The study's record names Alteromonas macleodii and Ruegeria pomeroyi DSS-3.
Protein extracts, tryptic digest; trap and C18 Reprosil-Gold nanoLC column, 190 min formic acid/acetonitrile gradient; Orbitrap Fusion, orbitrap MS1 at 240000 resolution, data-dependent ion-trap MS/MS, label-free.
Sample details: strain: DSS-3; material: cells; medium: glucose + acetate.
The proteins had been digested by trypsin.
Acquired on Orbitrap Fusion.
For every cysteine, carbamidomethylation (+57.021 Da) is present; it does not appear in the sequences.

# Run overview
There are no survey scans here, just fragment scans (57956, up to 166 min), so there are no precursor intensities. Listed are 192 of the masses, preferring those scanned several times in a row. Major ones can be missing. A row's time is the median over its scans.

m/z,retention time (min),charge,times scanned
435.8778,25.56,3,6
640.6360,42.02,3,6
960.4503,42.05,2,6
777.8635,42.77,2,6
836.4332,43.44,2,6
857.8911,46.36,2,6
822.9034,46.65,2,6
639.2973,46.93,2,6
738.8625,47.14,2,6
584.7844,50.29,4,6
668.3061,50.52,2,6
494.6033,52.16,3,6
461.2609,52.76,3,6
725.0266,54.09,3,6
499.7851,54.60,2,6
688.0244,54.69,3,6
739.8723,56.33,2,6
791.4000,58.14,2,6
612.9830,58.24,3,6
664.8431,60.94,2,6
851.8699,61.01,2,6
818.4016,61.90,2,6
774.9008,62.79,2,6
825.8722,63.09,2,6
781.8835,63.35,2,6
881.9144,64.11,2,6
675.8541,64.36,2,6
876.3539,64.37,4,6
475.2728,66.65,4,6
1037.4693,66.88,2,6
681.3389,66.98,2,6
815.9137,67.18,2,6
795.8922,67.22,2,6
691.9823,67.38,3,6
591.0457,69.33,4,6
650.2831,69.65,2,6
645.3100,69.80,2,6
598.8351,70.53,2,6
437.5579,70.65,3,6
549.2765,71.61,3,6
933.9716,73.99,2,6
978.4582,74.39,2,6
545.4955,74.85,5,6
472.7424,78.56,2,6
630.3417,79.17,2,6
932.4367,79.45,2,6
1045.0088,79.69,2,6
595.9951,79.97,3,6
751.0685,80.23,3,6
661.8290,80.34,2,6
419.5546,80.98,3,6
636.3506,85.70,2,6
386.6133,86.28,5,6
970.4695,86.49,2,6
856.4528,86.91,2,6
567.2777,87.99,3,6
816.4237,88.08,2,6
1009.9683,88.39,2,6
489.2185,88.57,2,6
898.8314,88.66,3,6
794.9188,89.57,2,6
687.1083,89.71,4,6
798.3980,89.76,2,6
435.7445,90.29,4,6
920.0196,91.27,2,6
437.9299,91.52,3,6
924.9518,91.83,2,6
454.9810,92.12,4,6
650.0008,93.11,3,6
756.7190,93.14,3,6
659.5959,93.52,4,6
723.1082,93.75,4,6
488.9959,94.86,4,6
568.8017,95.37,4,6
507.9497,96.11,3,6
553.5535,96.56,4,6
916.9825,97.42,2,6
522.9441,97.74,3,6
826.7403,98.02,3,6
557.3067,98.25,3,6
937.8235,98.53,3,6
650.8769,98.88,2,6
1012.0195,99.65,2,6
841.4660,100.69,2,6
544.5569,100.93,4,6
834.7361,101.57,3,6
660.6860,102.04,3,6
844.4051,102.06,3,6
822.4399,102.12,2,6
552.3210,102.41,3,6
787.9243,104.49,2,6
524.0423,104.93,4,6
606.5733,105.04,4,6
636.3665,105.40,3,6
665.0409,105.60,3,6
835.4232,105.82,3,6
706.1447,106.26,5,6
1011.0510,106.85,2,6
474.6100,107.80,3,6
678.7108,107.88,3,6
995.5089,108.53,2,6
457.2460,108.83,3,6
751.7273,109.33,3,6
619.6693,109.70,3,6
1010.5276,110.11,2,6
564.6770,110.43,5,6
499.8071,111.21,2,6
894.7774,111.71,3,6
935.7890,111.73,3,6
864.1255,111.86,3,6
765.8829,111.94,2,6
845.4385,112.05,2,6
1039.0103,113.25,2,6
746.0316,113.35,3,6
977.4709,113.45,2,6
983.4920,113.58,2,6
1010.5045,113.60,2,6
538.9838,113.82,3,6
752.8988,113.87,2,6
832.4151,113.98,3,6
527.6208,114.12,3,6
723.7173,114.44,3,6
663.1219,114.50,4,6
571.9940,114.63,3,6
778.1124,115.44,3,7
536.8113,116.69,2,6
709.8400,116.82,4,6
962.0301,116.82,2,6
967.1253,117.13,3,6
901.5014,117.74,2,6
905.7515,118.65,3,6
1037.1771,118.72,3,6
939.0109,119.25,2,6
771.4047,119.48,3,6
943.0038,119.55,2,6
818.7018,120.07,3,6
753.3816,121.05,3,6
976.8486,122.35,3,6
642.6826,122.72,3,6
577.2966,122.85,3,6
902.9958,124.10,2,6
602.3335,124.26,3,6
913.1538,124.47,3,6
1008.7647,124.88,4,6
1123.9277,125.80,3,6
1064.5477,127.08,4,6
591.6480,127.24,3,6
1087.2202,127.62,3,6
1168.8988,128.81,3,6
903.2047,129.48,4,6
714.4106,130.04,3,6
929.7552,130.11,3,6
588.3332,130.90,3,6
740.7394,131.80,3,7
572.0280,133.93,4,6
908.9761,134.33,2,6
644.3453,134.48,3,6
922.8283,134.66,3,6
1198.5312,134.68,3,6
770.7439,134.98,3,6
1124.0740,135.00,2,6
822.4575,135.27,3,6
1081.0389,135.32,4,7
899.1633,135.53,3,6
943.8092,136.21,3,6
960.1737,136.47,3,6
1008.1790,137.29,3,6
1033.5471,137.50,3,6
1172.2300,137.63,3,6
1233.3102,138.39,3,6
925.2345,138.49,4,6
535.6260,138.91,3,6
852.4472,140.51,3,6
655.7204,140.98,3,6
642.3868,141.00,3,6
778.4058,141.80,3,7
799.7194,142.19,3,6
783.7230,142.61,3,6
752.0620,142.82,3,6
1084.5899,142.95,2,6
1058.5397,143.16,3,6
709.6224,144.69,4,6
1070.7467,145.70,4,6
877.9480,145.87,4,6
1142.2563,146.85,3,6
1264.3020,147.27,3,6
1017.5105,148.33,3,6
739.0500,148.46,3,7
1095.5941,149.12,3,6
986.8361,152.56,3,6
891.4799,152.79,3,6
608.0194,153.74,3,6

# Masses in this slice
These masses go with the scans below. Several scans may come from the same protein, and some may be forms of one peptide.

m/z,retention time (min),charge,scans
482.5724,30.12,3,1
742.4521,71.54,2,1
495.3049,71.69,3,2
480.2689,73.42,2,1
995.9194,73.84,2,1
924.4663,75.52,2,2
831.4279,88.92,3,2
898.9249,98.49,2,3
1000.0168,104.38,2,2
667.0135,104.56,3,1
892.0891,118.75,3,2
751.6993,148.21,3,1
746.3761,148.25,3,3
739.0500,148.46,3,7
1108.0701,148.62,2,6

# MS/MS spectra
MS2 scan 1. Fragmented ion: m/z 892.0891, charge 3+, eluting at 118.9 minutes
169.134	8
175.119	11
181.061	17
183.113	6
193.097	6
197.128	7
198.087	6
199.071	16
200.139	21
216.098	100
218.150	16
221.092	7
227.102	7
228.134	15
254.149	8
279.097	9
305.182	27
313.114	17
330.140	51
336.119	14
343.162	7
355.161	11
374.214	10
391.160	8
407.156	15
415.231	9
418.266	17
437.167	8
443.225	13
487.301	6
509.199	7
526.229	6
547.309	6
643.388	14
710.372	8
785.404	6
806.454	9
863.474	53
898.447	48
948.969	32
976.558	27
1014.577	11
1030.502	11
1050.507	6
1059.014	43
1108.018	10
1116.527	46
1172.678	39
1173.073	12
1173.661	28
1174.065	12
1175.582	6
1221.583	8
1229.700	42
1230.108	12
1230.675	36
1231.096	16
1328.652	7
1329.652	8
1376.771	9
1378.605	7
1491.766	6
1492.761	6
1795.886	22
Proposed peptides:
* SQNLDGYTPEQIFERGEYELSAK 0.99
From: Outer membrane protein assembly factor BamD (bamD, Q5LU52)
Peak annotations:
218.15: y2
305.18: y3
418.27: y4
547.31: y5
710.37: y6
1328.65: y11
785.40: y13(2+)
1795.89: y15
898.45: y15(2+)
948.97: y16(2+)
1030.50: y17(2+)
1059.01: y18(2+)
1116.53: y19(2+)
1173.07: y20(2+)
216.10: b2
330.14: b3
443.23: b4
200.14: y2-H2O
1050.51: y18-NH3(2+)
1108.02: y19-NH3(2+)
1221.58: y21-NH3(2+)
198.09: b2-H2O
199.07: b2-NH3
313.11: b3-NH3
415.23: a4
193.10: internal GY-CO
221.09: internal GY
227.10: internal PE
228.13: internal NL
336.12: internal DGY
343.16: internal NLD
355.16: internal PEQ
437.17: internal DGYT
1329.65: y11 13C
Likely interfering peptide: AGYDFGPVLGYGVLGAAR (2+), giving y1 175.12, y4 374.21, b4 407.16, y5 487.30, y7 643.39, y8 806.45, y9 863.47, y10 976.56, y12 1172.68, y13 1229.70, y14 1376.77

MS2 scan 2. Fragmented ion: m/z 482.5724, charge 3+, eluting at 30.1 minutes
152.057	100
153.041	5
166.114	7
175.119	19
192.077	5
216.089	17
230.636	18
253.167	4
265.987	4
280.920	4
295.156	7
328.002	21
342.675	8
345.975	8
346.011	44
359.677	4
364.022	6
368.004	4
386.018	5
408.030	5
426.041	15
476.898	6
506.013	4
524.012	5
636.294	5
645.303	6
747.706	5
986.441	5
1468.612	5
Proposed peptides:
* IREEAEEEERR 0.99
From: Nitroreductase family protein (SPO1077, Q5LUH7)
Peak annotations:
175.12: y1
166.11: y2(2+)
230.64: y3(2+)
295.16: y4(2+)
359.68: y5(2+)
986.44: b8
636.29: b10(2+)
253.17: b2-NH3
476.90: precursor-NH3(3+)

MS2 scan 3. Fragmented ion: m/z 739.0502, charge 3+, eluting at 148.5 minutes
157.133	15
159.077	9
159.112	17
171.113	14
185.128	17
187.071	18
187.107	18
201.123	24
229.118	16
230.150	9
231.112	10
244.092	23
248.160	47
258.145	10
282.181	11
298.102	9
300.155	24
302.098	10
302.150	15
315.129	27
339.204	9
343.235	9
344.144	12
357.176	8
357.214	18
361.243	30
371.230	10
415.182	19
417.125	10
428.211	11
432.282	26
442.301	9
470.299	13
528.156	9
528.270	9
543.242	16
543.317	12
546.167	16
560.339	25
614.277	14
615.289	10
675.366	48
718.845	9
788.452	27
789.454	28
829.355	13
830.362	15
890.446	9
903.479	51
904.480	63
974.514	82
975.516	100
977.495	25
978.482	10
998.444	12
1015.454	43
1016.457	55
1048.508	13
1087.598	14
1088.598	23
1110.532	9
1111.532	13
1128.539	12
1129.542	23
Proposed peptides:
* VSIGIEDADDLIADLDQALTK 0.99
From: O-acetylhomoserine aminocarboxypropyltransferase (SPO1431, Q5LTI3)
Peak annotations:
248.16: y2
361.24: y3
432.28: y4
560.34: y5
675.37: y6
788.45: y7
903.48: y8
974.51: y9
1087.60: y10
187.11: b2
357.21: b4
470.30: b5
1015.45: b10
1128.54: b11
230.15: y2-H2O
343.24: y3-H2O
543.32: y5-NH3
282.18: b3-H2O
339.20: b4-H2O
1110.53: b11-H2O
159.11: a2
442.30: a5
258.15: internal SIG
300.16: internal GIE
302.10: internal DAD
315.13: internal DQA
344.14: internal DDL
357.18: internal LDQ
371.23: internal SIGI
415.18: internal GIED
417.13: internal DADD
428.21: internal LDQA
975.52: y9 13C

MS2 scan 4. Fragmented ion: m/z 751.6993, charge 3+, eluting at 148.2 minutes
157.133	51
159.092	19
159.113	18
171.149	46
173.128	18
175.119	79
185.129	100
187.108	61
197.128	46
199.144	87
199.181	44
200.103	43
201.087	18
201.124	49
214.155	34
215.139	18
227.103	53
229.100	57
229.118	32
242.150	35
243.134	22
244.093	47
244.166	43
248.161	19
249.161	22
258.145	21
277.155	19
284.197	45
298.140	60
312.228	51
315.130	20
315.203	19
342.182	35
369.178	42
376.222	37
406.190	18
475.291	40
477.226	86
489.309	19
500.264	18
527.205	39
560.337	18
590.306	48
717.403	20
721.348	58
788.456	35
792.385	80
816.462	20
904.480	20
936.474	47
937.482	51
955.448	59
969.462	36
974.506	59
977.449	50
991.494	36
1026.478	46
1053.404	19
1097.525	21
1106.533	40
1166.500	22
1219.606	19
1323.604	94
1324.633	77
Proposed peptides:
* VSIGIEDADDLIADLDQALTK, carrying a calcium ion in place of two protons (+37.947 Da) at an undetermined site 0.40
From: O-acetylhomoserine aminocarboxypropyltransferase (SPO1431, Q5LTI3), if the peptide is right
Peak annotations:
248.16: y2
560.34: y5
788.46: y7
974.51: y9
977.45: y18(2+)
187.11: b2
1053.40: b10
1166.50: b11
159.11: a2

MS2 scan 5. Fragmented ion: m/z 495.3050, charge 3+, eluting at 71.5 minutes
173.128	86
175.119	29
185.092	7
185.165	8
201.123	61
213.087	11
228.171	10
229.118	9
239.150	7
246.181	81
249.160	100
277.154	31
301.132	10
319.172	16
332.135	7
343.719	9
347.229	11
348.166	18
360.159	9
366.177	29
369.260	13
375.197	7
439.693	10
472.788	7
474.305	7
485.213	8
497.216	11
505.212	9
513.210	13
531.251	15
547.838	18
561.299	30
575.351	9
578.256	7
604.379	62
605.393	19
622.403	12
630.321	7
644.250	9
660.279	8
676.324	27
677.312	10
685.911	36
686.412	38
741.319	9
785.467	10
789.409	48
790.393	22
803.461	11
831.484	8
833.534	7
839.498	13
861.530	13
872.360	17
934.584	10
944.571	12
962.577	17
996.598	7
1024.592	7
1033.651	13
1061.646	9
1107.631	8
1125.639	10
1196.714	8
Proposed peptides:
* IYLVRPVGPAATVK 0.90
From: Uncharacterized protein (SPO3652, Q5LMB1)
Peak annotations:
246.18: y2
347.23: y3
839.50: y9
547.84: y11(2+)
604.38: y12(2+)
685.91: y13(2+)
277.15: b2
228.17: y2-H2O
201.12: y4-NH3(2+)
249.16: a2
369.26: internal LVR
686.41: y13(2+) 13C

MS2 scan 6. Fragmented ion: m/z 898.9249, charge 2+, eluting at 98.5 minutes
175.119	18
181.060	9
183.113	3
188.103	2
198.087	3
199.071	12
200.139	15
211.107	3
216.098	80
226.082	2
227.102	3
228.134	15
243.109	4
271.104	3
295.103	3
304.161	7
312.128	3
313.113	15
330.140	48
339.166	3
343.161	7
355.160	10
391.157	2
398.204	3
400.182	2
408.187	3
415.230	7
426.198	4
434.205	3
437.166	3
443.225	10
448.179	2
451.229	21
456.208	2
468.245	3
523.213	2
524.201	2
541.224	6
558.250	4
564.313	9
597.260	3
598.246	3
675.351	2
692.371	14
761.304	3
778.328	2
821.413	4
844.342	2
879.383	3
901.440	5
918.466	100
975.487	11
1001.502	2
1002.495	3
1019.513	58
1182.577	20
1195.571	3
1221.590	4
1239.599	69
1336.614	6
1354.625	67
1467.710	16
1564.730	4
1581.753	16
Relative to scan 1, this peptide measures about 877.41 Da lighter. The peaks in common include scan 1's b2, b3 and b4. Shifted by that mass: scan 1's y15 to 918.47 (y7 here).
Proposed peptides:
* SQNLDGYTPEQIFER 0.99
From: Outer membrane protein assembly factor BamD (bamD, Q5LU52)
Peak annotations:
175.12: y1
304.16: y2
451.23: y3
564.31: y4
692.37: y5
821.41: y6
918.47: y7
1019.51: y8
1182.58: y9
1239.60: y10
1354.63: y11
1467.71: y12
1581.75: y13
216.10: b2
330.14: b3
443.23: b4
558.25: b5
778.33: b7
879.38: b8
434.21: y3-NH3
675.35: y5-NH3
901.44: y7-NH3
1001.50: y8-H2O
1002.50: y8-NH3
1221.59: y10-H2O
1336.61: y11-H2O
1564.73: y13-NH3
198.09: b2-H2O
199.07: b2-NH3
312.13: b3-H2O
313.11: b3-NH3
426.20: b4-NH3
541.22: b5-NH3
597.26: b6-H2O
598.25: b6-NH3
761.30: b7-NH3
188.10: a2
415.23: a4
200.14: internal NL-CO
227.10: internal PE
228.13: internal NL
243.11: internal QN
343.16: internal NLD
355.16: internal PEQ
400.18: internal NLDG
437.17: internal DGYT
456.21: internal TPEQ
468.25: internal PEQI

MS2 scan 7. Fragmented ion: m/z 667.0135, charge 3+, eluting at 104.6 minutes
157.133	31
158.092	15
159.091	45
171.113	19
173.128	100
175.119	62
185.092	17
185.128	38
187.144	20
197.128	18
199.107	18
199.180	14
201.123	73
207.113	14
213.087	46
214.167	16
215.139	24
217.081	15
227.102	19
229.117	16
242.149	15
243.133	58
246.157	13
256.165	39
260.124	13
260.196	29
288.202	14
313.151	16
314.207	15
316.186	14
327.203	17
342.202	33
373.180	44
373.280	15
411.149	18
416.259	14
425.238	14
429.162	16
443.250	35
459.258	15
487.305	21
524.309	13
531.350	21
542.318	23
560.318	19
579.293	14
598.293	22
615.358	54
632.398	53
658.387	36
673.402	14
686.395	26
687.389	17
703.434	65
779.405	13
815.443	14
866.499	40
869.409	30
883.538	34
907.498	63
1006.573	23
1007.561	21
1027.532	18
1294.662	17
Proposed peptides:
* TVIEVYPDSEYATSAILK 0.99
From: Outer membrane protein assembly factor BamD (bamD, Q5LU52)
Peak annotations:
260.20: y2
373.28: y3
187.14: y3(2+)
531.35: y5
632.40: y6
703.43: y7
866.50: y8
1294.66: y12
201.12: b2
314.21: b3
443.25: b4
542.32: b5
425.24: b4-H2O
524.31: b5-H2O
173.13: a2
260.12: internal ATS
342.20: internal VIE
429.16: internal PDSE

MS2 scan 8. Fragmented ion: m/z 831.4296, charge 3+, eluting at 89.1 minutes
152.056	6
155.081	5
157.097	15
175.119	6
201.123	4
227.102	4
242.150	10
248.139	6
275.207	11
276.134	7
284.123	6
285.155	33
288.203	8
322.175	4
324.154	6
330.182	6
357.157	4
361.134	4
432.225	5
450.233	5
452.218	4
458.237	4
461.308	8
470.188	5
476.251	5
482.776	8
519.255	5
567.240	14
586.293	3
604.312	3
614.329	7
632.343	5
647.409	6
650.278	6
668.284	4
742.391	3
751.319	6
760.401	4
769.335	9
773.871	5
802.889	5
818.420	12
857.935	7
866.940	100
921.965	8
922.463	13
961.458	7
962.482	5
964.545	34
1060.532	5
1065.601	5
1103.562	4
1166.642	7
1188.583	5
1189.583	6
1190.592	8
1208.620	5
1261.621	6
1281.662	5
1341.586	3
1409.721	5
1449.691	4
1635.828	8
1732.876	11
Proposed peptides:
* GVQFSLQPPEGADTTPGYSVSVKK 0.99
From: Uncharacterized protein (SPO3652, Q5LMB1)
Peak annotations:
275.21: y2
461.31: y4
647.41: y6
964.55: y9
482.78: y9(2+)
1065.60: y10
1166.64: y11
1281.66: y12
1409.72: y14
1635.83: y16
818.42: y16(2+)
1732.88: y17
866.94: y17(2+)
157.10: b2
285.16: b3
432.23: b4
519.26: b5
632.34: b6
760.40: b7
857.94: y17-H2O(2+)
921.97: y18-H2O(2+)
922.46: y18-NH3(2+)
614.33: b6-H2O
742.39: b7-H2O
155.08: internal PG
201.12: internal SL
227.10: internal PE
242.15: internal LQ
248.14: internal QF-CO
276.13: internal QF
284.12: internal PEG
324.15: internal PPE
470.19: internal PEGAD
476.25: internal QFSL
567.24: internal PPEGAD

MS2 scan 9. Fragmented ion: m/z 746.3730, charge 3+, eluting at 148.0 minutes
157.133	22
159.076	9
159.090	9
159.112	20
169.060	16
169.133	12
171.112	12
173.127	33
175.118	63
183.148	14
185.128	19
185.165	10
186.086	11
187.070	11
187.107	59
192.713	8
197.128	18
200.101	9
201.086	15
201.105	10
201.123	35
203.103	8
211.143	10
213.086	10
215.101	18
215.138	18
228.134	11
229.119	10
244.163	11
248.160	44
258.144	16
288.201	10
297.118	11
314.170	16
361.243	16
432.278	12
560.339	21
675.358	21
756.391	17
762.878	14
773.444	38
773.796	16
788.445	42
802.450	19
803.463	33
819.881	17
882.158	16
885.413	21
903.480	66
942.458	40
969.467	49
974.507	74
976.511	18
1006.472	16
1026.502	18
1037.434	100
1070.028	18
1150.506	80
Compared with scan 3, the neutral mass is about 21.97 Da heavier. Recurring here: that scan's y2, y3, y4, y5, y6, y7, y8 and y9. Shifted by that mass: that scan's b10 to 1037.43, b11 to 1150.51.
Proposed peptides:
* VSIGIEDADDLIADLDQALTK and a sodium ion in place of a proton (+21.982 Da), position not fixed by the fragments 0.90
From: O-acetylhomoserine aminocarboxypropyltransferase (SPO1431, Q5LTI3)
Peak annotations:
248.16: y2
361.24: y3
432.28: y4
560.34: y5
675.36: y6
788.45: y7
903.48: y8
974.51: y9
819.88: y15(2+)
969.47: y18(2+)
187.11: b2
1037.43: b10
1150.51: b11
159.11: a2
157.13: internal IA-CO
159.08: internal AD-CO
171.11: internal IG
173.13: internal SI-CO
185.13: internal IA
187.07: internal AD
197.13: internal LT-H2O
200.10: internal QA
201.12: internal SI
215.14: internal LT
229.12: internal DL
258.14: internal SIG

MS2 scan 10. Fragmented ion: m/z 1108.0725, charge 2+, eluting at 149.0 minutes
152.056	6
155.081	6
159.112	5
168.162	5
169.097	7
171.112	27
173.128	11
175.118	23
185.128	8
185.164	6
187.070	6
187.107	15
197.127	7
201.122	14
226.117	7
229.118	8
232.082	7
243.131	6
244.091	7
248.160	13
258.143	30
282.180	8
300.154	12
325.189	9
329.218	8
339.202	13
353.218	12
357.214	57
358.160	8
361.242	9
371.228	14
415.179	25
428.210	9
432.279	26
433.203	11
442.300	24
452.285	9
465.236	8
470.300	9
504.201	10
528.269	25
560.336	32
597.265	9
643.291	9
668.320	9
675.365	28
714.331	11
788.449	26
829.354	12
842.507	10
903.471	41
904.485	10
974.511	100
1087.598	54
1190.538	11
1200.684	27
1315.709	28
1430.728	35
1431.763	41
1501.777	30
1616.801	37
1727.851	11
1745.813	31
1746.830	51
The same neutral mass as scan 3, at another charge. Shared peaks include that scan's y3, y4, y5, y6, y7, y8, y9 and y10.
Proposed peptides:
* VSIGIEDADDLIADLDQALTK 0.99
From: O-acetylhomoserine aminocarboxypropyltransferase (SPO1431, Q5LTI3)
Peak annotations:
248.16: y2
361.24: y3
432.28: y4
560.34: y5
675.37: y6
788.45: y7
903.47: y8
974.51: y9
1087.60: y10
1200.68: y11
1315.71: y12
1430.73: y13
1501.78: y14
1616.80: y15
1745.81: y16
187.11: b2
357.21: b4
470.30: b5
1727.85: y16-H2O
169.10: b2-H2O
282.18: b3-H2O
339.20: b4-H2O
452.29: b5-H2O
159.11: a2
329.22: a4
442.30: a5
171.11: internal IG
173.13: internal SI-CO
185.13: internal IA
187.07: internal DA
201.12: internal SI
229.12: internal DL
243.13: internal IE
244.09: internal DQ
258.14: internal SIG
300.15: internal GIE
358.16: internal IED
371.23: internal SIGI
415.18: internal GIED
428.21: internal LDQA
1746.83: y16 13C

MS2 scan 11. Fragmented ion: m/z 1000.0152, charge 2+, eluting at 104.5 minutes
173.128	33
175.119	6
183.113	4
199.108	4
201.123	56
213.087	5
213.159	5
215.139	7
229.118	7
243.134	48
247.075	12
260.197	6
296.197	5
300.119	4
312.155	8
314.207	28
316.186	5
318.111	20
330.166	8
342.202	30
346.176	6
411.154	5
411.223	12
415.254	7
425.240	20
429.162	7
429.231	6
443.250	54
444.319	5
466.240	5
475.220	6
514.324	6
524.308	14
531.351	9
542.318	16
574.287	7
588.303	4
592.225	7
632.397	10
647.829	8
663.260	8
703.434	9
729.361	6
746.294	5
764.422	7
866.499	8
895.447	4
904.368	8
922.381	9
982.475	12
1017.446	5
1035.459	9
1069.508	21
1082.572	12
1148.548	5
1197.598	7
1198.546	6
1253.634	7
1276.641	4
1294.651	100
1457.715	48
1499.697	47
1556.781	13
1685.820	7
The same neutral mass as scan 7, at another charge and at about the same time. Recurring here: scan 7's b4, b5, y2, y5, y6, y7, y8 and y12.
Proposed peptides:
* TVIEVYPDSEYATSAILK 0.99
From: Outer membrane protein assembly factor BamD (bamD, Q5LU52)
Peak annotations:
260.20: y2
444.32: y4
531.35: y5
632.40: y6
703.43: y7
866.50: y8
1082.57: y10
1197.60: y11
1294.65: y12
647.83: y12(2+)
1457.72: y13
729.36: y13(2+)
1556.78: y14
1685.82: y15
201.12: b2
314.21: b3
443.25: b4
542.32: b5
514.32: y5-NH3
1276.64: y12-H2O
183.11: b2-H2O
296.20: b3-H2O
425.24: b4-H2O
524.31: b5-H2O
173.13: a2
415.25: a4
213.09: internal PD
213.16: internal VI
215.14: internal IE-CO
229.12: internal EV
243.13: internal IE
300.12: internal PDS
342.20: internal VIE
429.16: internal PDSE
475.22: internal VYPD
592.23: internal PDSEY
663.26: internal PDSEYA

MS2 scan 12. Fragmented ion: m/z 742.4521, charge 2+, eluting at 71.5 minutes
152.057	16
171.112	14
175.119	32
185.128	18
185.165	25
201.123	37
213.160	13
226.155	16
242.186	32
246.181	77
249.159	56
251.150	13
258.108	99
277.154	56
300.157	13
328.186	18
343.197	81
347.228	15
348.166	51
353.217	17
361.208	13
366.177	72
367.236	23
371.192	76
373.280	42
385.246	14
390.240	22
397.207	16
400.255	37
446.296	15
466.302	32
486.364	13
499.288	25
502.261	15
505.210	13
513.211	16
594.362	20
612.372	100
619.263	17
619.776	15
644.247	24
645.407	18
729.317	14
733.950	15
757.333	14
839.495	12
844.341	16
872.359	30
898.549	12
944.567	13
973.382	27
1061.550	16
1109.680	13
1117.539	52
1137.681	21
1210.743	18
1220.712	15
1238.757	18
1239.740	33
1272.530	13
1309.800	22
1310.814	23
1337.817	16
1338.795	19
Same neutral mass as scan 5, in a different charge state and at about the same time. Recurring here: scan 5's b2, y2, y3 and y9.
Proposed peptides:
* IYLVRPVGPAATVK 0.99
From: Uncharacterized protein (SPO3652, Q5LMB1)
Peak annotations:
246.18: y2
347.23: y3
839.50: y9
277.15: b2
390.24: b3
645.41: b5
898.55: b8
1137.68: b11
400.26: y4-H2O
1220.71: b12-H2O
249.16: a2
1109.68: a11
343.20: internal AATV

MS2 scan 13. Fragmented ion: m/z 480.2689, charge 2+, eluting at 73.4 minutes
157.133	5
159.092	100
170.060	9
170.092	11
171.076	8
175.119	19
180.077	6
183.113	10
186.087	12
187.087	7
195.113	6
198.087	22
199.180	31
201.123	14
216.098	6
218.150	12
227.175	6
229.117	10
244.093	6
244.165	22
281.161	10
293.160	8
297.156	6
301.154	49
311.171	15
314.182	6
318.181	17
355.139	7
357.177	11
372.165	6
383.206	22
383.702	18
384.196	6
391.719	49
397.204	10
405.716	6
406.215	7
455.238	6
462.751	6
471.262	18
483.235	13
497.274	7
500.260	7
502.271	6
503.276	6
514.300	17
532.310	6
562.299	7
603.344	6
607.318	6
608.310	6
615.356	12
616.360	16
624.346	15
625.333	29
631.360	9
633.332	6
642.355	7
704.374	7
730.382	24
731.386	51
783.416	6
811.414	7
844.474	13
Proposed peptides:
* QSIKGQWL 0.99
From: Outer membrane protein assembly factor BamD (bamD, Q5LU52)
Peak annotations:
318.18: y2
631.36: y5
216.10: b2
514.30: b5
642.36: b6
198.09: b2-H2O
311.17: b3-H2O
497.27: b5-NH3
624.35: b6-H2O
625.33: b6-NH3
811.41: b7-NH3
405.72: b7-H2O(2+)
406.22: b7-NH3(2+)
471.26: precursor-H2O(2+)
314.18: internal KGQ
372.17: internal GQW
500.26: internal KGQW
159.09: immonium W

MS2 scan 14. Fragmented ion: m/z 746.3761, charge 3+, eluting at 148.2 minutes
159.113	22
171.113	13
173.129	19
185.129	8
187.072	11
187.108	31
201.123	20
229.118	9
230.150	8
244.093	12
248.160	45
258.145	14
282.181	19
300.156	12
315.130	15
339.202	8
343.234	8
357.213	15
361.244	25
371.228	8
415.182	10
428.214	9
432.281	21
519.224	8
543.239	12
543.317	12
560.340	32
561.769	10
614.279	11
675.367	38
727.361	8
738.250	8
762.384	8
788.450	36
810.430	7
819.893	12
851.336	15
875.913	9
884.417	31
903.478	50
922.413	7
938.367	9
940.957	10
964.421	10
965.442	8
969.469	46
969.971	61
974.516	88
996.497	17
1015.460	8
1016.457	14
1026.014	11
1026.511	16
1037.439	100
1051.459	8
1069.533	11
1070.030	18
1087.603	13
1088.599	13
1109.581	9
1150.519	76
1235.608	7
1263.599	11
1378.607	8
The same precursor as scan 9 and at about the same time. A modification may sit on another residue here, which would move the fragments between the two sites. The peaks in common include scan 9's y4, y5, y6, y7, y8, y9, y15(2+) and y18(2+).
Proposed peptides:
* VSIGIEDADDLIADLDQALTK with a sodium ion in place of a proton (+21.982 Da); the site is not settled 0.90
From: O-acetylhomoserine aminocarboxypropyltransferase (SPO1431, Q5LTI3)
Peak annotations:
248.16: y2
361.24: y3
432.28: y4
560.34: y5
675.37: y6
788.45: y7
903.48: y8
974.52: y9
1087.60: y10
762.38: y14(2+)
819.89: y15(2+)
884.42: y16(2+)
940.96: y17(2+)
969.47: y18(2+)
1026.01: y19(2+)
1069.53: y20(2+)
187.11: b2
357.21: b4
1037.44: b10
1150.52: b11
1263.60: b12
230.15: y2-H2O
343.23: y3-H2O
543.32: y5-NH3
282.18: b3-H2O
339.20: b4-H2O
159.11: a2
1235.61: a12
171.11: internal IG
173.13: internal SI-CO
185.13: internal IA
187.07: internal DA
201.12: internal SI
229.12: internal DL
244.09: internal DQ
258.15: internal SIG
300.16: internal GIE
315.13: internal DQA
371.23: internal SIGI
415.18: internal GIED
428.21: internal LDQA
969.97: y18(2+) 13C
1026.51: y19(2+) 13C
1070.03: y20(2+) 13C
1088.60: y10 13C

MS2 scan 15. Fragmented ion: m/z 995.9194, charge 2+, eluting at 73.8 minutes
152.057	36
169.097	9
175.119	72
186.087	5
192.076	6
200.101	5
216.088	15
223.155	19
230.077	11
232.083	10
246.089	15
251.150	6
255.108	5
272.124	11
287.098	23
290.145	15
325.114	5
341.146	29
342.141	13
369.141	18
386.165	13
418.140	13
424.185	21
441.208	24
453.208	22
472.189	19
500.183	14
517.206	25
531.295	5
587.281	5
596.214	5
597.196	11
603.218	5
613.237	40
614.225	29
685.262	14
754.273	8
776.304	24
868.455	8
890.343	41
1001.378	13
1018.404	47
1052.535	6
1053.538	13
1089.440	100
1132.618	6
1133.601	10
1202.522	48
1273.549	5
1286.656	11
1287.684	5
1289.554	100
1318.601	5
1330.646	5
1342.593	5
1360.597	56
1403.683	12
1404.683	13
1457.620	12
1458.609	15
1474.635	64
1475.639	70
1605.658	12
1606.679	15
Proposed peptides:
* VGDNMNASLAQNYCYDR 0.99
From: Uncharacterized protein (SPO3652, Q5LMB1)
Peak annotations:
175.12: y1
290.15: y2
453.21: y3
613.24: y4
776.30: y5
890.34: y6
1018.40: y7
1089.44: y8
1202.52: y9
1289.55: y10
1360.60: y11
1474.64: y12
272.12: b3
386.17: b4
517.21: b5
596.21: y4-NH3
1001.38: y7-NH3
1342.59: y11-H2O
1457.62: y12-NH3
369.14: b4-NH3
500.18: b5-NH3
614.23: b6-NH3
685.26: b7-NH3
186.09: internal NA
200.10: internal AQ
230.08: internal DN
246.09: internal NM
287.10: internal GDN
418.14: internal GDNM
1475.64: y12 13C

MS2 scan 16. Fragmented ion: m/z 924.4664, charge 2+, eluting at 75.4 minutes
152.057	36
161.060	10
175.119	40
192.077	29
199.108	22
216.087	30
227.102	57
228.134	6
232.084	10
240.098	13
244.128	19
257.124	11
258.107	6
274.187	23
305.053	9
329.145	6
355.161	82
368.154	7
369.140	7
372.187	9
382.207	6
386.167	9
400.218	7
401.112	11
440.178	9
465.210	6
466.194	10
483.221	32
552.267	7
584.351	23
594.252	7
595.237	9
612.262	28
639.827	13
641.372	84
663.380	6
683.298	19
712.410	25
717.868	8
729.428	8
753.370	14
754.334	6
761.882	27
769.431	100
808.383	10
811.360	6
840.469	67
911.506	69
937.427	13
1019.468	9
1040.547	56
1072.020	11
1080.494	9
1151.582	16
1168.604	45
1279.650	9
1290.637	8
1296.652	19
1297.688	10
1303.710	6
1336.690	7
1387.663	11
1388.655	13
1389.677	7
Proposed peptides:
* (pyro)-QLTPEQQEAAGAGPNVVR 0.99
From: O-acetylhomoserine aminocarboxypropyltransferase (SPO1431, Q5LTI3)
Peak annotations:
175.12: y1
274.19: y2
584.35: y5
641.37: y6
712.41: y7
769.43: y8
840.47: y9
911.51: y10
1040.55: y11
1168.60: y12
761.88: y15(2+)
552.27: b5
808.38: b7
937.43: b8
1151.58: y12-NH3
1279.65: y13-NH3
639.83: y13-H2O(2+)
753.37: y15-NH3(2+)
199.11: internal TP
227.10: internal PE
240.10: internal EQ-H2O
257.12: internal QQ
258.11: internal EQ
329.15: internal QEA
355.16: internal PEQ
368.15: internal EQQ-H2O
386.17: internal EQQ
483.22: internal PEQQ
612.26: internal PEQQE
683.30: internal PEQQEA

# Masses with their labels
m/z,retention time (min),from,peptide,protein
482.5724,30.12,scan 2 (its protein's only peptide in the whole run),IREEAEEEERR,Nitroreductase family protein (Q5LUH7) (rests on one peptide)
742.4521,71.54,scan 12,IYLVRPVGPAATVK,Uncharacterized protein (Q5LMB1)
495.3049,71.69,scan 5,IYLVRPVGPAATVK,Uncharacterized protein (Q5LMB1)
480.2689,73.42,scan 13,QSIKGQWL,bamD
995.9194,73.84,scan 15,VGDNMNASLAQNYCYDR,Uncharacterized protein (Q5LMB1)
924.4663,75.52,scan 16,(pyro)-QLTPEQQEAAGAGPNVVR,O-acetylhomoserine aminocarboxypropyltransferase (Q5LTI3)
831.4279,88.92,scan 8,GVQFSLQPPEGADTTPGYSVSVKK,Uncharacterized protein (Q5LMB1)
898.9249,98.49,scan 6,SQNLDGYTPEQIFER,bamD
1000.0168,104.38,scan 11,TVIEVYPDSEYATSAILK,bamD
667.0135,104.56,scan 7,TVIEVYPDSEYATSAILK,bamD
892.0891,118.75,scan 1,SQNLDGYTPEQIFERGEYELSAK,bamD
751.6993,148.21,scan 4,"VSIGIEDADDLIADLDQALTK plus a calcium ion in place of two protons (+37.947 Da), site not determined (only a guess)","O-acetylhomoserine aminocarboxypropyltransferase (Q5LTI3), if the peptide is right"
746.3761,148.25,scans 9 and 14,"VSIGIEDADDLIADLDQALTK plus a sodium ion in place of a proton (+21.982 Da), site not determined",O-acetylhomoserine aminocarboxypropyltransferase (Q5LTI3)
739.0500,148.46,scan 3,VSIGIEDADDLIADLDQALTK,O-acetylhomoserine aminocarboxypropyltransferase (Q5LTI3)
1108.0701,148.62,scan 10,VSIGIEDADDLIADLDQALTK,O-acetylhomoserine aminocarboxypropyltransferase (Q5LTI3)

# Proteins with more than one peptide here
- Scans 1, 6, 7, 11 and 13: 4 peptides of Outer membrane protein assembly factor BamD (bamD, Q5LU52). These scans cover residues 35-57, 150-167 and 277-284 of its 284 residues.
- Scans 3, 9, 10, 14 and 16: 2 peptides of O-acetylhomoserine aminocarboxypropyltransferase (SPO1431, Q5LTI3). These scans cover residues 389-427 of its 430 residues. Scan 4 may belong here too.
- Scans 5, 8, 12 and 15: 3 peptides of Uncharacterized protein (SPO3652, Q5LMB1). These scans cover residues 111-124 and 128-168 of its 177 residues.